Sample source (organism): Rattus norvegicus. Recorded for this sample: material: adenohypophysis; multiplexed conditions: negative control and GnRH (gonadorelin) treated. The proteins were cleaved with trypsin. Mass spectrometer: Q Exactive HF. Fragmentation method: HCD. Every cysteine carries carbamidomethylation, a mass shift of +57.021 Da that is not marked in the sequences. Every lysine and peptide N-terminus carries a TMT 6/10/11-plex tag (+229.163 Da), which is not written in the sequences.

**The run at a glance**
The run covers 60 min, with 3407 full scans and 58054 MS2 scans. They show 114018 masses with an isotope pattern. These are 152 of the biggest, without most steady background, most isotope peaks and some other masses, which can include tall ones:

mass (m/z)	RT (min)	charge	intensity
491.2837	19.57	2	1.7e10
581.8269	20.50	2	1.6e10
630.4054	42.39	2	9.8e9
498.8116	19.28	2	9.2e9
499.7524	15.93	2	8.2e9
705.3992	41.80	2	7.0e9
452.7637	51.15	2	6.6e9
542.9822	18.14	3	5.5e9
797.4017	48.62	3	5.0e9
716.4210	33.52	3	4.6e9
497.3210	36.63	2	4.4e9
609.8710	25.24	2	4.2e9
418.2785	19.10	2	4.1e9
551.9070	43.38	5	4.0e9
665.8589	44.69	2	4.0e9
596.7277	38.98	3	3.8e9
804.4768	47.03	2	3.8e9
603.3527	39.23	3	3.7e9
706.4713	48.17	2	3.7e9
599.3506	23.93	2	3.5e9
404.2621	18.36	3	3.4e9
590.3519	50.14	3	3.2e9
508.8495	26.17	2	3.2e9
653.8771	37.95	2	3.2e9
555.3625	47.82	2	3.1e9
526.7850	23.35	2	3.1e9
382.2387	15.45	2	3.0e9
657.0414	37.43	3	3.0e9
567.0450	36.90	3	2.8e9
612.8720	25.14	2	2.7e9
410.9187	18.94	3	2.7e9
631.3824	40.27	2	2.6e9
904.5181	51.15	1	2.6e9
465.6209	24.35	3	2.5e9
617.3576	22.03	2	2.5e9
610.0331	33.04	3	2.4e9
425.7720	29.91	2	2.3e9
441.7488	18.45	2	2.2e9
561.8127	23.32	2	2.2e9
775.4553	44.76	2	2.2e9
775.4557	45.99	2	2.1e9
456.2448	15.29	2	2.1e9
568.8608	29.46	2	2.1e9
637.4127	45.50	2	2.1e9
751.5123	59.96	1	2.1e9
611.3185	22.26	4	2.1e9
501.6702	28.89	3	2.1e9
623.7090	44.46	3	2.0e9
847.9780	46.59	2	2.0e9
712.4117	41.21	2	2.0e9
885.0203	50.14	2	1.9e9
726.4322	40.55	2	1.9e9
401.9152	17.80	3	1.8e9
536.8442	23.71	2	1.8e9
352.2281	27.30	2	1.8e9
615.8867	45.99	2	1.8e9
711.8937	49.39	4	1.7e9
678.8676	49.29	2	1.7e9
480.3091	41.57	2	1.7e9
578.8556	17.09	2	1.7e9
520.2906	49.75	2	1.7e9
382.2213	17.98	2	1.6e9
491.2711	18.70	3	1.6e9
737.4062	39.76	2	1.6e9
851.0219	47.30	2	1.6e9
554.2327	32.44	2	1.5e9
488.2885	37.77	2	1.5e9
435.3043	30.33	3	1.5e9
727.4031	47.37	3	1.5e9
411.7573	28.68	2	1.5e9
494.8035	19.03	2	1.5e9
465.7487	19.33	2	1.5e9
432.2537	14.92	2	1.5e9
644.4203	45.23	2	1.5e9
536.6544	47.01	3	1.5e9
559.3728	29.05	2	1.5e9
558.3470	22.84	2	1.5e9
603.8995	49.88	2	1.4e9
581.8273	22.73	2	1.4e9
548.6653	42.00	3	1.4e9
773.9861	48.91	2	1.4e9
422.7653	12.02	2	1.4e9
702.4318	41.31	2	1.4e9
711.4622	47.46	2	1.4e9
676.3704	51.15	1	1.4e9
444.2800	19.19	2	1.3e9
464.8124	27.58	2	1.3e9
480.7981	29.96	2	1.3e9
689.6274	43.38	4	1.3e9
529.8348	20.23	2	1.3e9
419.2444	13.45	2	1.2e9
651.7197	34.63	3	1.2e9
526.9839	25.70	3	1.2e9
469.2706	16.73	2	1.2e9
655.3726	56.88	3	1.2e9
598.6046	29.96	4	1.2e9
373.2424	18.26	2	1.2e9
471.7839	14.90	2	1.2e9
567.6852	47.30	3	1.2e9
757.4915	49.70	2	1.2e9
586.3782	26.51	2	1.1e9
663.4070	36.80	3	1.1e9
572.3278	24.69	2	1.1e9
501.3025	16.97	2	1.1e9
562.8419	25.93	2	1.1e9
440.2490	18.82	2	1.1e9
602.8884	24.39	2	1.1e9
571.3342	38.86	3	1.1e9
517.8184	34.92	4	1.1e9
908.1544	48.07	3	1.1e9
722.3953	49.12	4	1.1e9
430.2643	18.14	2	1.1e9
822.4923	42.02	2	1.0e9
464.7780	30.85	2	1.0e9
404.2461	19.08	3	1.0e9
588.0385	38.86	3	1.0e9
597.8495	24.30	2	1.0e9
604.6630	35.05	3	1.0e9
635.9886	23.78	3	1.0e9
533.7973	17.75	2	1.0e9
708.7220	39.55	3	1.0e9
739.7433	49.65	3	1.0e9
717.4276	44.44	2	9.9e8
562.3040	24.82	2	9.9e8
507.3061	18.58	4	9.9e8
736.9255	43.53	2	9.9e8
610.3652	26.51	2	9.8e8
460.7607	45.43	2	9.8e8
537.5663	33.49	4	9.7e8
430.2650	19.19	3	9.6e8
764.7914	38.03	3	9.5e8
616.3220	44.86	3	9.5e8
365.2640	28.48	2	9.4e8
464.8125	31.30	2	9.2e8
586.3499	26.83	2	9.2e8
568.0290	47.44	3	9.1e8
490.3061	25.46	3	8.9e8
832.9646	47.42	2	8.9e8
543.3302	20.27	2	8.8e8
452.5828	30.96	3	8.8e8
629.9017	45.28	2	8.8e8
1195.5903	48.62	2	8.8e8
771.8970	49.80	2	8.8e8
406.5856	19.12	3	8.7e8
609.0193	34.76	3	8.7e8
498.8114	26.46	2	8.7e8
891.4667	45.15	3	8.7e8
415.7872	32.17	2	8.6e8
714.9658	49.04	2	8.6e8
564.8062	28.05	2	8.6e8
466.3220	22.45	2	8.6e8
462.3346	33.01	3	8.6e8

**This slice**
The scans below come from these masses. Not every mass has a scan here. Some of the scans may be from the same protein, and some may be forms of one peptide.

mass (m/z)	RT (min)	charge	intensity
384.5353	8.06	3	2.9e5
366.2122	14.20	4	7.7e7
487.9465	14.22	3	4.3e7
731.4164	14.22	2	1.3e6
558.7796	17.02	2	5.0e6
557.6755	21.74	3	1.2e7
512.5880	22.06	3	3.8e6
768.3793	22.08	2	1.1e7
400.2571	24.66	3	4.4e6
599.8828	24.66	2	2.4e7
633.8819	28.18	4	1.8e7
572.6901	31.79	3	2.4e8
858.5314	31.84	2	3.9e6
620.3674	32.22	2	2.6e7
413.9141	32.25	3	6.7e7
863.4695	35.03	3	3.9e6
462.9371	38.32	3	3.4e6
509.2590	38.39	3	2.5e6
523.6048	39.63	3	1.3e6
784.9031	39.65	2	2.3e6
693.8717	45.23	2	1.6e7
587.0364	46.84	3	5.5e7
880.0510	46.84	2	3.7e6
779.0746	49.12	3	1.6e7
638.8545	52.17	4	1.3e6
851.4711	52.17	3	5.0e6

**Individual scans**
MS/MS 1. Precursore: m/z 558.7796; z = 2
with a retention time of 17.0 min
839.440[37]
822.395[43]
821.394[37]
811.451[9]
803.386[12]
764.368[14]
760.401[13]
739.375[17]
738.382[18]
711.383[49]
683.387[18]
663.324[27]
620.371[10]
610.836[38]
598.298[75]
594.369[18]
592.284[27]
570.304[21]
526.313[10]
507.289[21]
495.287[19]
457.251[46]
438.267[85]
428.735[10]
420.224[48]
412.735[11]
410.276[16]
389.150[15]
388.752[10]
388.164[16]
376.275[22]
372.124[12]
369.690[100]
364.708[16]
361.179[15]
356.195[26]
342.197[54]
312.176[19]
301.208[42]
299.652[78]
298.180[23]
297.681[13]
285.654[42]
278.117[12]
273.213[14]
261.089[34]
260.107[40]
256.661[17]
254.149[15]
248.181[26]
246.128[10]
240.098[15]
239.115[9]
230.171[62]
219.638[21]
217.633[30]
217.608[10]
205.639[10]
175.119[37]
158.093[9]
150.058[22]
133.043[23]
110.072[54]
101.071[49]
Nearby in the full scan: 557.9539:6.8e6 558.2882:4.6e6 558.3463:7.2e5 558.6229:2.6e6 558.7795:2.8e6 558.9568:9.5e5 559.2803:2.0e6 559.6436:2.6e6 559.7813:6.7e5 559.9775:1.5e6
Peak assignments: 438.267 = b2, 598.298 = b3, 230.171 = whole tag, 110.072 = imm H, 711.383 = b4, 101.071 = imm Q, 420.224 = b5^2, 301.208 = b1, 260.107 = y2-18, 839.440 = b5, 261.089 = y2-17, 356.195 = b4^2, 133.043 = imm C(cam), 150.058 = y1, 570.304 = a3, 683.387 = a4, 410.276 = a2, 388.164 = y3-18, 389.150 = y3-17, 273.213 = a1, 278.117 = y2, 811.451 = a5
Peptide call: AHCIQQM
Chance of being right: 99%

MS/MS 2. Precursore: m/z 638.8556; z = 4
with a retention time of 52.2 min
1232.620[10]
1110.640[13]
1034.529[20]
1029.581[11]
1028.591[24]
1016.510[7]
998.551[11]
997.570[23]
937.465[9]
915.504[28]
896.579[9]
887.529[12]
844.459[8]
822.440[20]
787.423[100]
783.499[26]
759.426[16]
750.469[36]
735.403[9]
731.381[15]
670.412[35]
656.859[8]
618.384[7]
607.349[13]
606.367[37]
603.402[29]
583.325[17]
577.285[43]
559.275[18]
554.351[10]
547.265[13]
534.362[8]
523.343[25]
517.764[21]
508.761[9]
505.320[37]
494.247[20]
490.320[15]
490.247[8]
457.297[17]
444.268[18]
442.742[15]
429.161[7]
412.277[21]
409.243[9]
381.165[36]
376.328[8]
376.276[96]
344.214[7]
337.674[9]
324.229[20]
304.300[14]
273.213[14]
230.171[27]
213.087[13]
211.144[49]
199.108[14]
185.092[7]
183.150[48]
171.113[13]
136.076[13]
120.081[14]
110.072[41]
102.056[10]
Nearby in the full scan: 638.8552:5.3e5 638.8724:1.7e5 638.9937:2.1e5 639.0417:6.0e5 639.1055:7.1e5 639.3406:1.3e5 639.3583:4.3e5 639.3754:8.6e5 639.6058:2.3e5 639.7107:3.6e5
Peak assignments: 787.423 = b5, 376.276 = y1, 577.285 = b3, 505.320 = y2, 606.367 = y3, 230.171 = whole tag, 517.764 = y7^2, 822.440 = y5, 324.229 = IPI internal, 1034.529 = y7, 559.275 = b3-18, 759.426 = a5, 1110.640 = b8, 1232.620 = y9, 102.056 = imm E, 937.465 = y6, 508.761 = y7-18^2, 735.403 = y4, 409.243 = PLPT internal, 534.362 = PIPIL internal, 1016.510 = y7-18, 429.161 = PDSE internal
Peptide call: MESPIPILPLPTPDSETEK
Chance of being right: 99%
Looks chimeric with: DALSDLALHFLNK, 3+, precursor 639.04. Ions: 490.320 = y2, 603.402 = y3, 731.381 = b5, 750.469 = y4, 844.459 = b6, 887.529 = y5, 915.504 = b7

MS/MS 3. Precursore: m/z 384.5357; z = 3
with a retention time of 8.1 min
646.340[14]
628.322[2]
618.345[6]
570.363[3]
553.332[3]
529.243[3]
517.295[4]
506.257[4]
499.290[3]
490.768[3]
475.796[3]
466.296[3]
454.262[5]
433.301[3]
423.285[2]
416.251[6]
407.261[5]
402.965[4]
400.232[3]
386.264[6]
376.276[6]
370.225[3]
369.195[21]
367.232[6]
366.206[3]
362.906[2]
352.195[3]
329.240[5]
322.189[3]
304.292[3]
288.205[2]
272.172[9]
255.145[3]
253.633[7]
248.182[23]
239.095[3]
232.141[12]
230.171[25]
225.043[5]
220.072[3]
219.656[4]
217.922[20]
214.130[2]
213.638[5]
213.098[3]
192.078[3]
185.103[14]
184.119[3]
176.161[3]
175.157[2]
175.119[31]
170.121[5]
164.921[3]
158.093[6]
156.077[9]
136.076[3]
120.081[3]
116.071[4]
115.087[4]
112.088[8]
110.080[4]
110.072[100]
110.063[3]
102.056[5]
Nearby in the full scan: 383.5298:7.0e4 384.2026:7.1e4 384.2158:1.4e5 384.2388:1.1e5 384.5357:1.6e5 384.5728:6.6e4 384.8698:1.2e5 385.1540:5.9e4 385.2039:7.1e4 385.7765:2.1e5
Peak assignments: 110.072 = imm H, 175.119 = y1, 230.171 = whole tag, 369.195 = y3, 185.103 = y3^2, 646.340 = b3, 232.141 = y2, 112.088 = imm R-17, 253.633 = y4^2, 618.345 = a3, 158.093 = y1-17, 416.251 = b1, 102.056 = imm E, 506.257 = y4, 517.295 = b2, 499.290 = b2-18, 628.322 = b3-18, 214.130 = y2-18
Peptide call: WTEHHGR
Chance of being right: 99%

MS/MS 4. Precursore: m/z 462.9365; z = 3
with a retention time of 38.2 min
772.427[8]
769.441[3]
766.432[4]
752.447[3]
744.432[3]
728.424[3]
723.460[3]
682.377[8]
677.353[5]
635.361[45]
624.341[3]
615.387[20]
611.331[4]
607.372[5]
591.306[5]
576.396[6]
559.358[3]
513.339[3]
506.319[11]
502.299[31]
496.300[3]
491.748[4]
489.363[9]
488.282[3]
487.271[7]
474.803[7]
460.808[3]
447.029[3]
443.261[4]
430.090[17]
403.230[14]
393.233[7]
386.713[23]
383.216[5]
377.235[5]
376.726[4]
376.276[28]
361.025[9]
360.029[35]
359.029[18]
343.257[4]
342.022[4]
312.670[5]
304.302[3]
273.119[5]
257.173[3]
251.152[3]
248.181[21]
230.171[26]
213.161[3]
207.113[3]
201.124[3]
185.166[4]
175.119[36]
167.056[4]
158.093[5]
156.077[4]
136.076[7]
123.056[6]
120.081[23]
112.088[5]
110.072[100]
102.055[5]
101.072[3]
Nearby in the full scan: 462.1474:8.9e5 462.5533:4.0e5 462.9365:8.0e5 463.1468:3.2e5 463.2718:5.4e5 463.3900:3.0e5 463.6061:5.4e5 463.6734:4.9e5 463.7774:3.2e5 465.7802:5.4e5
Peak assignments: 110.072 = imm H, 635.361 = b3, 175.119 = y1, 502.299 = y4, 230.171 = whole tag, 386.713 = b4^2, 615.387 = y5, 403.230 = y3, 506.319 = b2, 772.427 = b4, 393.233 = b1, 136.076 = imm Y, 158.093 = y1-17, 273.119 = y2-17, 607.372 = a3, 102.055 = imm E, 112.088 = imm R-17, 185.166 = LV-28 internal, 376.726 = y6^2, 443.261 = b5^2, 752.447 = y6, 251.152 = HL internal, 213.161 = LV internal
Peptide call: YLEHLVIDR
Chance of being right: 99%

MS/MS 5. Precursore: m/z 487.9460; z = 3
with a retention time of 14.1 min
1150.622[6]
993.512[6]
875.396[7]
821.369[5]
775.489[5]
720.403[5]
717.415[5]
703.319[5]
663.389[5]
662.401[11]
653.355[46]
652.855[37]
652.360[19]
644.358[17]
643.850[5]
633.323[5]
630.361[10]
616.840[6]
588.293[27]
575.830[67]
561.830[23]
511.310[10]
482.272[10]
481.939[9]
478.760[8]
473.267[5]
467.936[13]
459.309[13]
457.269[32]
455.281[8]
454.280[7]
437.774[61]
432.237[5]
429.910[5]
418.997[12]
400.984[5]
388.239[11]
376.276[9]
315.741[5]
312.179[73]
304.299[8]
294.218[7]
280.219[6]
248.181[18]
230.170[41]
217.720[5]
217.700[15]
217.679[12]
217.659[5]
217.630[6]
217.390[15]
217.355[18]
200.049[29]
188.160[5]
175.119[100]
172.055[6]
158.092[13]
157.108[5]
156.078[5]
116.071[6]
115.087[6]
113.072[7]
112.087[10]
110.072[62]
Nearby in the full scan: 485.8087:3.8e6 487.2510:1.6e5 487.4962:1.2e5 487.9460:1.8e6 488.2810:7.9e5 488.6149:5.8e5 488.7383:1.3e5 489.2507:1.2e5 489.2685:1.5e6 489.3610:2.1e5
Peak assignments: 175.119 = y1, 312.179 = y2, 575.830 = b6^2, 110.072 = imm H, 437.774 = b4^2, 230.170 = whole tag, 588.293 = y4, 644.358 = b7^2, 158.092 = y1-17, 112.087 = imm R-17, 511.310 = b5^2, 482.272 = precursor-17^3, 481.939 = precursor-18^3, 294.218 = b1^2, 875.396 = y7, 703.319 = y5, 157.108 = y1-18
Peptide call: KATDFEHR
Chance of being right: 98%

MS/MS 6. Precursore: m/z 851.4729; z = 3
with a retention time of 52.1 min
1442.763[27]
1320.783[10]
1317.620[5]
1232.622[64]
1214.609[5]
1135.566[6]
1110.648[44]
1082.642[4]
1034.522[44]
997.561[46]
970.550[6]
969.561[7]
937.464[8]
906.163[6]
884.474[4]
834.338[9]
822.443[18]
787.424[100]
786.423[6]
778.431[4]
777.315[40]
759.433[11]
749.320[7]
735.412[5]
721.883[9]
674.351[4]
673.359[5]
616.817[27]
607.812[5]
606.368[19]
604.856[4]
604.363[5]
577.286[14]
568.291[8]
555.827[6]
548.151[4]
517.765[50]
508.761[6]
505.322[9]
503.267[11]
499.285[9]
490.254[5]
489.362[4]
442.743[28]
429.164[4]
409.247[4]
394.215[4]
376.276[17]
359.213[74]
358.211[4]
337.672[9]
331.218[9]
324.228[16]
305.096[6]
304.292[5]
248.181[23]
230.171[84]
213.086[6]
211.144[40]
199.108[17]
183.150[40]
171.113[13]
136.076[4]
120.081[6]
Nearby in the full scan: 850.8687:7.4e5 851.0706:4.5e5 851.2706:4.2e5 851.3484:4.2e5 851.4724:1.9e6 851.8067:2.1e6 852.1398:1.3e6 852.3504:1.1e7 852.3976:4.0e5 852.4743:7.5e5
Same neutral mass as scan 2, at another charge and at about the same time. The peaks in common include that scan's y2, y3, y4, y5, y6, y7, y7^2 and y9.
Peak assignments: 787.424 = b5, 230.171 = whole tag, 1232.622 = y9, 517.765 = y7^2, 997.561 = b7, 1034.522 = y7, 1110.648 = b8, 211.144 = PI internal, 183.150 = PI-28 internal, 616.817 = y9^2, 1442.763 = y11, 606.368 = y3, 822.443 = y5, 376.276 = y1, 199.108 = PT internal, 324.228 = IPI internal, 577.286 = b3, 171.113 = PT-28 internal, 759.433 = a5, 1320.783 = b10, 505.322 = y2, 721.883 = y11^2, 568.291 = y8^2, 937.464 = y6, 969.561 = a7, 508.761 = y7-18^2, 1135.566 = y8, 213.086 = PD internal, 1214.609 = y9-18, 490.254 = b2, 735.412 = y4, 673.359 = y10^2, 607.812 = y9-18^2, 429.164 = PDSE internal, 409.247 = PLPT internal, 884.474 = b6, 778.431 = y12^2
Peptide call: MESPIPILPLPTPDSETEK
Chance of being right: 99%

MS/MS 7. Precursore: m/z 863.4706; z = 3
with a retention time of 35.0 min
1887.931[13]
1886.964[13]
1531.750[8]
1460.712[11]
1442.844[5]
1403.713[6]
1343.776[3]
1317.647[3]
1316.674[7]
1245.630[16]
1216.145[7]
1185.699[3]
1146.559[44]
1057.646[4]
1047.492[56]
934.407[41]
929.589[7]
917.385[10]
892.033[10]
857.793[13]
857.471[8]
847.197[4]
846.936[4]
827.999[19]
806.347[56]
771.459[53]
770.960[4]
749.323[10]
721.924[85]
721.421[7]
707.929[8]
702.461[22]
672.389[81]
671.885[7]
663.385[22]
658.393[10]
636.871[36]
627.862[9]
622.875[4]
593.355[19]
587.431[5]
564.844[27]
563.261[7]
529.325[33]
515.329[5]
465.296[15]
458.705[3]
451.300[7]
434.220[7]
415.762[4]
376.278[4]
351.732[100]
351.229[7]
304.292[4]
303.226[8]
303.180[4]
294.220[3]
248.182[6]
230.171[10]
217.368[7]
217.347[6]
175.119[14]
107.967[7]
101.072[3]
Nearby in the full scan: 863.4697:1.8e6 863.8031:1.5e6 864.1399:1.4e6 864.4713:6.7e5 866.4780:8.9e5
Peak assignments: 351.732 = b2^2, 721.924 = b11^2, 672.389 = b10^2, 1047.492 = y9, 806.347 = y7, 771.459 = b12^2, 1146.559 = y10, 934.407 = y8, 636.871 = b9^2, 529.325 = b6^2, 564.844 = b7^2, 663.385 = b10-18^2, 702.461 = b2, 593.355 = b8^2, 827.999 = b13^2, 1245.630 = y11, 465.296 = b5^2, 175.119 = y1, 857.793 = precursor-17^3, 1886.964 = y19, 1460.712 = y14, 892.033 = b14^2, 230.171 = whole tag, 917.385 = y8-17, 749.323 = y6, 627.862 = b9-18^2, 1531.750 = y15, 857.471 = precursor-18^3, 1316.674 = y12, 929.589 = b5, 563.261 = y4, 434.220 = y3, 1403.713 = y13, 587.431 = b1, 1442.844 = b11, 1057.646 = b6, 303.180 = y2, 415.762 = b4^2, 294.220 = b1^2, 1185.699 = b8, 1343.776 = b10, 101.072 = imm Q, 458.705 = y8-18^2
Peptide call: KN(+0.98)GAVQAGSAVVLQGGEEMQR
Chance of being right: 99%

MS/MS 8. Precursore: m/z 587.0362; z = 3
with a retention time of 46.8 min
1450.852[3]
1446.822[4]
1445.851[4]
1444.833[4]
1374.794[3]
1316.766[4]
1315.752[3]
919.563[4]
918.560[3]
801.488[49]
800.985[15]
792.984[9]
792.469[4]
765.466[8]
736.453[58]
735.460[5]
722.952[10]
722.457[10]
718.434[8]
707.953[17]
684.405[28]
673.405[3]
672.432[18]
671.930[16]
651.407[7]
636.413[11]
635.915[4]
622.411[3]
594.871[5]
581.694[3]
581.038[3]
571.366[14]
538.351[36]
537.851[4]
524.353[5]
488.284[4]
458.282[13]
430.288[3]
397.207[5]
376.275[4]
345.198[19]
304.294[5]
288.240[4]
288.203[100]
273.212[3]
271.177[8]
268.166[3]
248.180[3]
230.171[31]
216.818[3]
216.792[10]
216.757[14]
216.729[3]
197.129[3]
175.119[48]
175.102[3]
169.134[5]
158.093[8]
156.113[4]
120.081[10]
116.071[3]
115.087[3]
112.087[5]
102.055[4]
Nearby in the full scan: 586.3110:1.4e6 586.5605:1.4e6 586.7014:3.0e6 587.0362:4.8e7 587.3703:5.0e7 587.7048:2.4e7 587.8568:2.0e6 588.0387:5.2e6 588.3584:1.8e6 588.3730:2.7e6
Peak assignments: 288.203 = y2, 736.453 = b9^2, 175.119 = y1, 538.351 = b5^2, 230.171 = whole tag, 684.405 = y6, 345.198 = b1, 672.432 = b8^2 13C, 707.953 = y10^2, 671.930 = b8^2, 571.366 = b3, 458.282 = b2, 636.413 = b7^2, 120.081 = imm F, 271.177 = y2-17, 718.434 = b4, 158.093 = y1-17, 651.407 = y9^2, 594.871 = y8^2, 112.087 = imm R-17, 169.134 = PV-28 internal, 397.207 = PVAE internal, 102.055 = imm E, 488.284 = y4, 268.166 = PVA internal, 197.129 = PV internal, 430.288 = a2, 581.038 = precursor-18^3
Peptide call: DLLFKPVAELR
Chance of being right: 99%

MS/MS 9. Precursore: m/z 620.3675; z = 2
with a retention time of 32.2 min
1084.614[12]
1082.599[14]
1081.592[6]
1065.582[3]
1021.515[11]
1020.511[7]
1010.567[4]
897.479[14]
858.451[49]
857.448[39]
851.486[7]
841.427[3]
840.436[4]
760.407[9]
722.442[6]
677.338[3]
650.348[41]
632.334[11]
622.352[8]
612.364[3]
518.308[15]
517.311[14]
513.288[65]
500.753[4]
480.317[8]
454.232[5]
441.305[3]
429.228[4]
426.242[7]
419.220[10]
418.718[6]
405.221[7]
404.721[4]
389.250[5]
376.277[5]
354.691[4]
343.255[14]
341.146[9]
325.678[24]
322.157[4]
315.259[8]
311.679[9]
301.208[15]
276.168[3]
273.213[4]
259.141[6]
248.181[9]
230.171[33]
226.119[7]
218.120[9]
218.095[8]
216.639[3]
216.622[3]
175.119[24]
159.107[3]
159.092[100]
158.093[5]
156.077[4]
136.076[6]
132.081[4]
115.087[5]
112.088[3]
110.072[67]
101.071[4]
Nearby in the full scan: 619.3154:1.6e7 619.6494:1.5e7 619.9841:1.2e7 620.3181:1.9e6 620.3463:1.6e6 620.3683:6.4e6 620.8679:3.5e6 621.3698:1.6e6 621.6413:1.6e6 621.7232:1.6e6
Peak assignments: 110.072 = imm H, 230.171 = whole tag, 175.119 = y1, 897.479 = y7, 343.255 = b1, 760.407 = y6, 315.259 = a1, 480.317 = b2, 851.486 = b5, 426.242 = b5^2, 259.141 = y2-17, 722.442 = b4, 389.250 = y3, 158.093 = y1-17, 112.088 = imm R-17, 276.168 = y2
Peptide call: IHLEELTR
Chance of being right: 99%
Looks chimeric with: APDHWYPQDLQTR, 3+, precursor 619.32. Ions: 513.288 = b3, 517.311 = y4, 632.334 = y5, 650.348 = b4, 857.448 = y7, 1020.511 = y8

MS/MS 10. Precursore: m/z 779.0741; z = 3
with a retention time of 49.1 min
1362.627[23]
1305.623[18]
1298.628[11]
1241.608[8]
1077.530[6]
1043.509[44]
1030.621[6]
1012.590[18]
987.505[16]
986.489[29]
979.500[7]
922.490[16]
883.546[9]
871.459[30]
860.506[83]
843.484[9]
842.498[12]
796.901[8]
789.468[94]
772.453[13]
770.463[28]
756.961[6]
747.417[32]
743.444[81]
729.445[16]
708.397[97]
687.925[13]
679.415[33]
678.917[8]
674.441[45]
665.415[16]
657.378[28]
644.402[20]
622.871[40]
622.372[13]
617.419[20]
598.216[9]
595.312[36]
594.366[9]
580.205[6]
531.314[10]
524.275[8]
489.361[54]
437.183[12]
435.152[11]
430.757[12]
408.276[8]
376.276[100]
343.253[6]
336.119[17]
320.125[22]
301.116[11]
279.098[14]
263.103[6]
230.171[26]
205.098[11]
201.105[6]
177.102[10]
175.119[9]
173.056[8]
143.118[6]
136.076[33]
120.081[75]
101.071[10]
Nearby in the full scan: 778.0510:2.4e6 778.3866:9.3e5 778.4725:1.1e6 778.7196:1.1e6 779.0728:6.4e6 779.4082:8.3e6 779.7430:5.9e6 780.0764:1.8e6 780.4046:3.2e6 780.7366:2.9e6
Peak assignments: 376.276 = y1, 708.397 = b4, 789.468 = y5, 860.506 = y6, 120.081 = imm F, 489.361 = y2, 674.441 = y4, 1043.509 = b7, 595.312 = b3, 136.076 = imm Y, 871.459 = b5, 986.489 = b6, 230.171 = whole tag, 1362.627 = b10, 320.125 = DGF internal, 617.419 = y3, 644.402 = b4-64, 336.119 = YDG internal, 922.490 = b6-64, 279.098 = YD internal, 430.757 = y6^2, 435.152 = DGFD internal, 1298.628 = b10-64, 205.098 = GF internal, 301.116 = N(+0.98)GQ internal, 177.102 = GF-28 internal, 101.071 = imm Q, 531.314 = b3-64, 843.484 = y6-17, 524.275 = b2, 1241.608 = b9-64, 173.056 = DG internal, 1030.621 = y8, 263.103 = FD internal
Peptide call: M(+15.99)FAIYDGFDGLAN(+0.98)GQIK
Chance of being right: 99%

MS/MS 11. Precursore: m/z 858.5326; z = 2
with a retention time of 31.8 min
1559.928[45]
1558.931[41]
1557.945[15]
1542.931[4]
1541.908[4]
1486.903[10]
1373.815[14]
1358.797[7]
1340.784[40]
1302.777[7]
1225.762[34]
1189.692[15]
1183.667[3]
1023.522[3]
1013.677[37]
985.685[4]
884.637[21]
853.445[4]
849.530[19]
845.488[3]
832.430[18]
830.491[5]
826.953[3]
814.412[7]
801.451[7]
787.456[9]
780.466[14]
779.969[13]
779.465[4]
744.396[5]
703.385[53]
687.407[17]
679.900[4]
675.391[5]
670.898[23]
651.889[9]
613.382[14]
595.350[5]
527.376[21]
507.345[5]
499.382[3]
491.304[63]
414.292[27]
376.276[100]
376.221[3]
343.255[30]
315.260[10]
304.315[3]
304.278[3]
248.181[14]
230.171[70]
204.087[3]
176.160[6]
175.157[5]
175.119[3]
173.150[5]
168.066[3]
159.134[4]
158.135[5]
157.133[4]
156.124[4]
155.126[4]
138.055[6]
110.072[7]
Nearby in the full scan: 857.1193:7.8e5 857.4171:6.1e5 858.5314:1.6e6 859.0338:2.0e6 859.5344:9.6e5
Peak assignments: 376.276 = y1, 230.171 = whole tag, 491.304 = y2, 703.385 = y4, 1340.784 = b8, 1013.677 = b5, 1225.762 = b7, 343.255 = b1, 414.292 = b2, 670.898 = b8^2, 527.376 = b3, 884.637 = b4, 849.530 = precursor-18^2, 832.430 = y5, 687.407 = y8^2, 1189.692 = y6, 613.382 = b7^2, 1373.815 = y8, 315.260 = a1, 651.889 = y7^2, 814.412 = y5-18, 1302.777 = y7, 507.345 = b5^2, 595.350 = y6^2, 985.685 = a5, 499.382 = a3
Peptide call: LAIKEPDDK
Chance of being right: 99%

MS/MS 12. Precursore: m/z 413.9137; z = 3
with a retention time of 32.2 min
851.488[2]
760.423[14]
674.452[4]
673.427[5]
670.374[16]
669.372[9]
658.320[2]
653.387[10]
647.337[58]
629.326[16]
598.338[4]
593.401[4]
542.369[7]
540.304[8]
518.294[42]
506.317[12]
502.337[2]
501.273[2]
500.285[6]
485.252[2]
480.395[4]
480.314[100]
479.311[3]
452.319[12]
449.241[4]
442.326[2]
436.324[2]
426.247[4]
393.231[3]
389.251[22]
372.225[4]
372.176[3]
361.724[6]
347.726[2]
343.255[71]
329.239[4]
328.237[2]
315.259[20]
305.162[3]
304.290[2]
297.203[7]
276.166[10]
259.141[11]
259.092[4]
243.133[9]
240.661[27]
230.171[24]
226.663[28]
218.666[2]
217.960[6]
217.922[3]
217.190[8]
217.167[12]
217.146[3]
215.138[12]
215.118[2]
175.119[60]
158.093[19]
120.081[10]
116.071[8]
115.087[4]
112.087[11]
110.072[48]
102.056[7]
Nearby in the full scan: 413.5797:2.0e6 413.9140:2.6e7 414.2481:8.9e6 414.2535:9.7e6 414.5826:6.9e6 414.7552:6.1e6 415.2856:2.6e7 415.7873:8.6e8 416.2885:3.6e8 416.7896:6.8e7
The same neutral mass as scan 9, at another charge and at about the same time. The peaks in common include scan 9's b1, b2, b5, b5^2, y1, y2, y3 and y6.
Peak assignments: 480.314 = b2, 343.255 = b1, 175.119 = y1, 647.337 = y5, 110.072 = imm H, 518.294 = y4, 240.661 = b2^2, 230.171 = whole tag, 389.251 = y3, 315.259 = a1, 158.093 = y1-17, 629.326 = y5-18, 760.423 = y6, 215.138 = LT internal, 452.319 = a2, 112.087 = imm R-17, 259.141 = y2-17, 276.166 = y2, 243.133 = LE internal, 297.203 = b3^2, 102.056 = imm E, 500.285 = y4-18, 361.724 = b4^2, 449.241 = y7^2, 259.092 = EE internal, 593.401 = b3, 372.225 = y3-17, 426.247 = b5^2, 372.176 = LEE internal, 851.488 = b5
Peptide call: IHLEELTR
Chance of being right: 99%

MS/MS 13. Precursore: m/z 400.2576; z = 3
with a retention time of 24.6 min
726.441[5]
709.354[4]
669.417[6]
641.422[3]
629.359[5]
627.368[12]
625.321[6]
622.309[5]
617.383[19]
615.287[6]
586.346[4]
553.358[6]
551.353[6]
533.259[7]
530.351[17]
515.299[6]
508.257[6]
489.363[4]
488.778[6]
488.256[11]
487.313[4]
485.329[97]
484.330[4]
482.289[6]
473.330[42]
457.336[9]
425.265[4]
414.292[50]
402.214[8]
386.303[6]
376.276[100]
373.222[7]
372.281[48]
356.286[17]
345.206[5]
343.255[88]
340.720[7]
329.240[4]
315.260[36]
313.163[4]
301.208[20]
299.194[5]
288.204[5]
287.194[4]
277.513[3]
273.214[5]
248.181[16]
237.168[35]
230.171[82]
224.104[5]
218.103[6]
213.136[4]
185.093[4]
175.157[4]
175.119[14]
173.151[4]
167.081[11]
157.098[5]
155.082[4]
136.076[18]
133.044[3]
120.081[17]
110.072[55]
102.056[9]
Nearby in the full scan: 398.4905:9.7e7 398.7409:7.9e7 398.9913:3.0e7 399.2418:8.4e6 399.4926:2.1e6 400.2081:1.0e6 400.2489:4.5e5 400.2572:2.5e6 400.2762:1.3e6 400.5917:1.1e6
Peak assignments: 376.276 = y1, 485.329 = b3, 230.171 = whole tag, 414.292 = b2, 473.330 = y2, 237.168 = y2^2, 301.208 = b1, 617.383 = y4, 530.351 = y3, 457.336 = a3, 669.417 = b5, 273.214 = a1, 726.441 = b6, 641.422 = a5
Peptide call: ALAPSGPK
Chance of being right: 99%

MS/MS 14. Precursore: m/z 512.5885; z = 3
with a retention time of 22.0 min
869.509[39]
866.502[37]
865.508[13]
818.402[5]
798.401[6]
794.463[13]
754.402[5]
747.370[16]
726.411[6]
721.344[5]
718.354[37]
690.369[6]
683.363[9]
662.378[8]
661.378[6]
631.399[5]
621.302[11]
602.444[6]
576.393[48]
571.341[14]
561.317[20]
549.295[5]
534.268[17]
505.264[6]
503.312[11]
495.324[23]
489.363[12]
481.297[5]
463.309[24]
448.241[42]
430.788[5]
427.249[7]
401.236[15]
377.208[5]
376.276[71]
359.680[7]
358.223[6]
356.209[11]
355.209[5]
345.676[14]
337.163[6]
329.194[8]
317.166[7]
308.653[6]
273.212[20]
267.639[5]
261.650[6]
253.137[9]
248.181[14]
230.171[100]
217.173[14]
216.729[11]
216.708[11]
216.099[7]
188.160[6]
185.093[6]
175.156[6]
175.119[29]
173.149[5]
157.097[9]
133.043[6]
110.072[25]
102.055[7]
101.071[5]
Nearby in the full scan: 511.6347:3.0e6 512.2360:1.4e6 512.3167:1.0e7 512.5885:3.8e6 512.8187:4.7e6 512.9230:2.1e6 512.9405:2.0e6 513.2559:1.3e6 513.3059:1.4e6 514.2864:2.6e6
Peak assignments: 230.171 = whole tag, 718.354 = y6, 175.119 = y1, 534.268 = y4, 747.370 = b5, 621.302 = y5, 359.680 = y6^2, 505.264 = b2, 267.639 = y4^2, 377.208 = b1, 101.071 = imm Q, 754.402 = b6-64, 818.402 = b6
Peptide call: M(+15.99)QQGGAPSPFDR
Chance of being right: 90%

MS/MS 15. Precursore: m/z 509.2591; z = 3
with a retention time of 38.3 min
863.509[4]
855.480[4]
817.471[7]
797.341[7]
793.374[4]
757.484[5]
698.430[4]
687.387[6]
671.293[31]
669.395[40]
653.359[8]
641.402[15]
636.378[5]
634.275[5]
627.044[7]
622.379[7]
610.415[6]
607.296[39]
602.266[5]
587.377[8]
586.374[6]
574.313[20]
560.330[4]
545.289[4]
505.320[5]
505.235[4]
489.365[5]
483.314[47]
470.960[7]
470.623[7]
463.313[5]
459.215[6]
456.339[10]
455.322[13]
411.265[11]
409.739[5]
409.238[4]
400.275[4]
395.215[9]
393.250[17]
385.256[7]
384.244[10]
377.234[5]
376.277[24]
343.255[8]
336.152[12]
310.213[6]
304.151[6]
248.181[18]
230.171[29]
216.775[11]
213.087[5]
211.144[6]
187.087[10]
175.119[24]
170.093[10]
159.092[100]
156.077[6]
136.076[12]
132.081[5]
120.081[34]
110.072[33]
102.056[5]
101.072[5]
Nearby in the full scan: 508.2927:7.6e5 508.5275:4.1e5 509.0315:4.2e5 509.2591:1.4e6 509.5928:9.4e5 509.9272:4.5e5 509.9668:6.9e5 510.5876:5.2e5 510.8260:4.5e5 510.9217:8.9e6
Peak assignments: 159.092 = imm W, 483.314 = b3, 669.395 = b4, 607.296 = y5-64, 110.072 = imm H, 671.293 = y5, 230.171 = whole tag, 175.119 = y1, 641.402 = a4, 455.322 = a3, 336.152 = y5^2, 384.244 = b2, 395.215 = y3-64, 304.151 = y5-64^2, 459.215 = y3, 213.087 = PD internal, 855.480 = b5, 793.374 = y6-64
Peptide call: PGVWWPDM(+15.99)HR
Chance of being right: 95%

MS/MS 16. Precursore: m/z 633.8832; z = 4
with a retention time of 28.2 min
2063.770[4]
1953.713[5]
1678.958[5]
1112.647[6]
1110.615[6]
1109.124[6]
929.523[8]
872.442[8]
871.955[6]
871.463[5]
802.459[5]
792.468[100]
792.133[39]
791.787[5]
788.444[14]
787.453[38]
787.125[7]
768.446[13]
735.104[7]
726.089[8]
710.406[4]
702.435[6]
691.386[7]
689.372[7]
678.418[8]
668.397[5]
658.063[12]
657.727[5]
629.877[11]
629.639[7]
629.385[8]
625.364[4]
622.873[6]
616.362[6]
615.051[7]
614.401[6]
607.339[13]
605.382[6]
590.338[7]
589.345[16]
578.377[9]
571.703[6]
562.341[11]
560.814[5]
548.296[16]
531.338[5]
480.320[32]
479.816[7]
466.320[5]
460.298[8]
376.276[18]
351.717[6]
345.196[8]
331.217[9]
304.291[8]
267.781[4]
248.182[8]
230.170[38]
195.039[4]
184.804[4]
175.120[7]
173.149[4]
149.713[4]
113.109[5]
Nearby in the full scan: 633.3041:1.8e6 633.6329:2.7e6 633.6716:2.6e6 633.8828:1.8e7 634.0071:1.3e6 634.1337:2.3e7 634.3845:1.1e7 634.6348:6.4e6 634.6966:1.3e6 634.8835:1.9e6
Peak assignments: 787.453 = y10^2, 230.170 = whole tag, 480.320 = b5^2, 376.276 = y1, 589.345 = y6^2, 562.341 = y3, 578.377 = b7^2, 331.217 = b1, 678.418 = b9^2, 629.385 = precursor-18^4, 629.639 = precursor-18^4 13C, 691.386 = y4, 571.703 = b10^3, 605.382 = b8-17^2, 657.727 = b12^3, 531.338 = b3
Peptide call: TSLAKPVAEKEEGEK
Chance of being right: 99%

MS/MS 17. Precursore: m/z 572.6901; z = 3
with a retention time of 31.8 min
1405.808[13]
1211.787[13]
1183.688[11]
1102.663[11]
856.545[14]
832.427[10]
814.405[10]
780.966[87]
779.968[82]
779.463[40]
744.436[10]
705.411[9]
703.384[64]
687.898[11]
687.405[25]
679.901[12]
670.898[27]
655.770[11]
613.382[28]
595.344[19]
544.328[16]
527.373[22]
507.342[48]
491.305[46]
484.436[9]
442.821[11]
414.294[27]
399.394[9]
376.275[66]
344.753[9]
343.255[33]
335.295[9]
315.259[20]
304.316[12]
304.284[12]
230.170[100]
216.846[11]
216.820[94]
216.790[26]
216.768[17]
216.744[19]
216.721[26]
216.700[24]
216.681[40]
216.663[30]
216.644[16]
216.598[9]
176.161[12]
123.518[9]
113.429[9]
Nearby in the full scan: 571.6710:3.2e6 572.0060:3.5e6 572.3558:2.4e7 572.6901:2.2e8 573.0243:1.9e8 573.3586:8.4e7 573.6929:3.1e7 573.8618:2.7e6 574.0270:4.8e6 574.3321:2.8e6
Same neutral mass as scan 11, at another charge and at about the same time. The peaks in common include scan 11's b7^2, b8^2, y1, y2, y4, y5, y6^2 and y8^2.
Peak assignments: 230.170 = whole tag, 376.275 = y1, 703.384 = y4, 507.342 = b5^2, 491.305 = y2, 343.255 = b1, 613.382 = b7^2, 670.898 = b8^2, 414.294 = b2, 687.405 = y8^2, 527.373 = b3, 315.259 = a1, 595.344 = y6^2, 442.821 = b4^2, 832.427 = y5
Peptide call: LAIKEPDDK
Chance of being right: 99%

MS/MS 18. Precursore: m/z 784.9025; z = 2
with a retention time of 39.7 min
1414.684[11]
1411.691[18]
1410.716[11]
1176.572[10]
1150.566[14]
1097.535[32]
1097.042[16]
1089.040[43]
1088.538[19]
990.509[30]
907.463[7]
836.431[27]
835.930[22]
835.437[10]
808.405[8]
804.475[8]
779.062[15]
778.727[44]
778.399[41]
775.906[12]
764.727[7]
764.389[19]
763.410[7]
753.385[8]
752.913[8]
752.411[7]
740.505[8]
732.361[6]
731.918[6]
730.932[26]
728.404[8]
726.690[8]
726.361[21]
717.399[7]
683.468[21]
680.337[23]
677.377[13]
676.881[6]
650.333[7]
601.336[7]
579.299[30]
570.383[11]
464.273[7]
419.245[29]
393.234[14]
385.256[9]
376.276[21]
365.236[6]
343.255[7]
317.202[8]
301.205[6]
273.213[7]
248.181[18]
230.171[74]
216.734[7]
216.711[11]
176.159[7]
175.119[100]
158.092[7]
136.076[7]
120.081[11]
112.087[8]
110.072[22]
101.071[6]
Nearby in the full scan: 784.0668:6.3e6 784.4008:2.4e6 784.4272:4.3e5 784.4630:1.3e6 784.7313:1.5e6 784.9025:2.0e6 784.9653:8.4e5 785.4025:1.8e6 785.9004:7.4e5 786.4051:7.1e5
Peak assignments: 175.119 = y1, 230.171 = whole tag, 579.299 = b3, 990.509 = y9, 419.245 = y3, 1150.566 = b9, 393.234 = b1, 1176.572 = y11, 112.087 = imm R-17, 808.405 = b6, 136.076 = imm Y, 650.333 = b4, 158.092 = y1-17, 464.273 = b2, 365.236 = a1, 101.071 = imm Q
Peptide call: YADAGTVQDMLR
Chance of being right: 99%

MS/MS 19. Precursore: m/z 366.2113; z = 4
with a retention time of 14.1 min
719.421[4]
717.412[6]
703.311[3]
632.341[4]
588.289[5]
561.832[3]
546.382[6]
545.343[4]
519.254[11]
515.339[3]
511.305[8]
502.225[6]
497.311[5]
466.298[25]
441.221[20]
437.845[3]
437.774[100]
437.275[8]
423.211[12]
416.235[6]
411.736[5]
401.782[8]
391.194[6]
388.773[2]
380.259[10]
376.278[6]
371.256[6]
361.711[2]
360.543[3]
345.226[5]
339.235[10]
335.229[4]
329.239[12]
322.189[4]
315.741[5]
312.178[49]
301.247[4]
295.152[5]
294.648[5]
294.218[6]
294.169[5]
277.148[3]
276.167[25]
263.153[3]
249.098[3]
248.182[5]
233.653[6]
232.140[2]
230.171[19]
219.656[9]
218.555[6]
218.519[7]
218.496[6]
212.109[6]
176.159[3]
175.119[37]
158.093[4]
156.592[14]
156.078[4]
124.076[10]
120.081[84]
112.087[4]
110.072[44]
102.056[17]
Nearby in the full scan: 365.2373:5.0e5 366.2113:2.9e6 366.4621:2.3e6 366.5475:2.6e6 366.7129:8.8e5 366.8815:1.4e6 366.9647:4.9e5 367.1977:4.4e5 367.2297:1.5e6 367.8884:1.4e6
Same neutral mass as scan 5, at another charge and at about the same time. Recurring here: that scan's b1^2, b4^2, b5^2, y1, y2, y4 and y5.
Peak assignments: 437.774 = b4^2, 120.081 = imm F, 312.178 = y2, 110.072 = imm H, 175.119 = y1, 441.221 = y3, 230.171 = whole tag, 102.056 = imm E, 156.592 = y2^2, 423.211 = y3-18, 380.259 = b3^2, 511.305 = b5^2, 294.218 = b1^2, 212.109 = y3-18^2, 371.256 = b3-18^2, 295.152 = y2-17, 294.648 = y4^2, 294.169 = y2-18, 588.289 = y4, 158.093 = y1-17, 112.087 = imm R-17, 703.311 = y5, 361.711 = precursor-18^4
Peptide call: KATDFEHR
Chance of being right: 99%

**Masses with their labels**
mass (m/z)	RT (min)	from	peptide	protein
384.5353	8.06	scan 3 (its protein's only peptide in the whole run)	WTEHHGR	St3gal2 (rests on one peptide)
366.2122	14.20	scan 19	KATDFEHR	Pfkp
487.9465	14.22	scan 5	KATDFEHR	Pfkp
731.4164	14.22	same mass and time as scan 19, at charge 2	KATDFEHR	Pfkp
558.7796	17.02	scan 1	AHCIQQM	Septin5
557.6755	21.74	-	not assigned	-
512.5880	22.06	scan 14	M(+15.99)QQGGAPSPFDR	Pfkp
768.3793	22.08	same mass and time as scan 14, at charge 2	M(+15.99)QQGGAPSPFDR	Pfkp
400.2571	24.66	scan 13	ALAPSGPK	Pepd
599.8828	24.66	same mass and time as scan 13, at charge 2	ALAPSGPK	Pepd
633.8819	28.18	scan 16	TSLAKPVAEKEEGEK	Fam114a2
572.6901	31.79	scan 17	LAIKEPDDK	Pfkp
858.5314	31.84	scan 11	LAIKEPDDK	Pfkp
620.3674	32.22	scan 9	IHLEELTR	Pepd
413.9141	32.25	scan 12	IHLEELTR	Pepd
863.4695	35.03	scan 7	KN(+0.98)GAVQAGSAVVLQGGEEMQR	Pepd
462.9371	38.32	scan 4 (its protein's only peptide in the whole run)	YLEHLVIDR	Tgfbrap1 (rests on one peptide)
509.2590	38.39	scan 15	PGVWWPDM(+15.99)HR	Pepd
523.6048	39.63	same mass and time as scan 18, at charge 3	YADAGTVQDMLR	Cog1
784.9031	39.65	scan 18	YADAGTVQDMLR	Cog1
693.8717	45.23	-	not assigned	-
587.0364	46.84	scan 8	DLLFKPVAELR	Pfkp
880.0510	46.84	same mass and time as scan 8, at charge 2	DLLFKPVAELR	Pfkp
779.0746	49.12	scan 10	M(+15.99)FAIYDGFDGLAN(+0.98)GQIK	Pfkp
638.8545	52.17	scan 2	MESPIPILPLPTPDSETEK	Septin5
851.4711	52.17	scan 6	MESPIPILPLPTPDSETEK	Septin5

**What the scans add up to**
- Scans 1, 2 and 6: 2 peptides of Septin-5 (Septin5, Q9JJM9). These scans cover residues 309-315 and 325-343 of its 369 residues.
- Scans 5, 8, 10, 11, 14, 17 and 19: 5 peptides of ATP-dependent 6-phosphofructokinase, platelet type (Pfkp, P47860). These scans cover residues 397-405, 443-459, 672-683 and 726-744 of its 788 residues.
- Scans 7, 9, 12, 13 and 15: 4 peptides of Xaa-Pro dipeptidase (Pepd, Q5I0D7). These scans cover residues 36-56, 322-331, 336-343 and 485-492 of its 492 residues.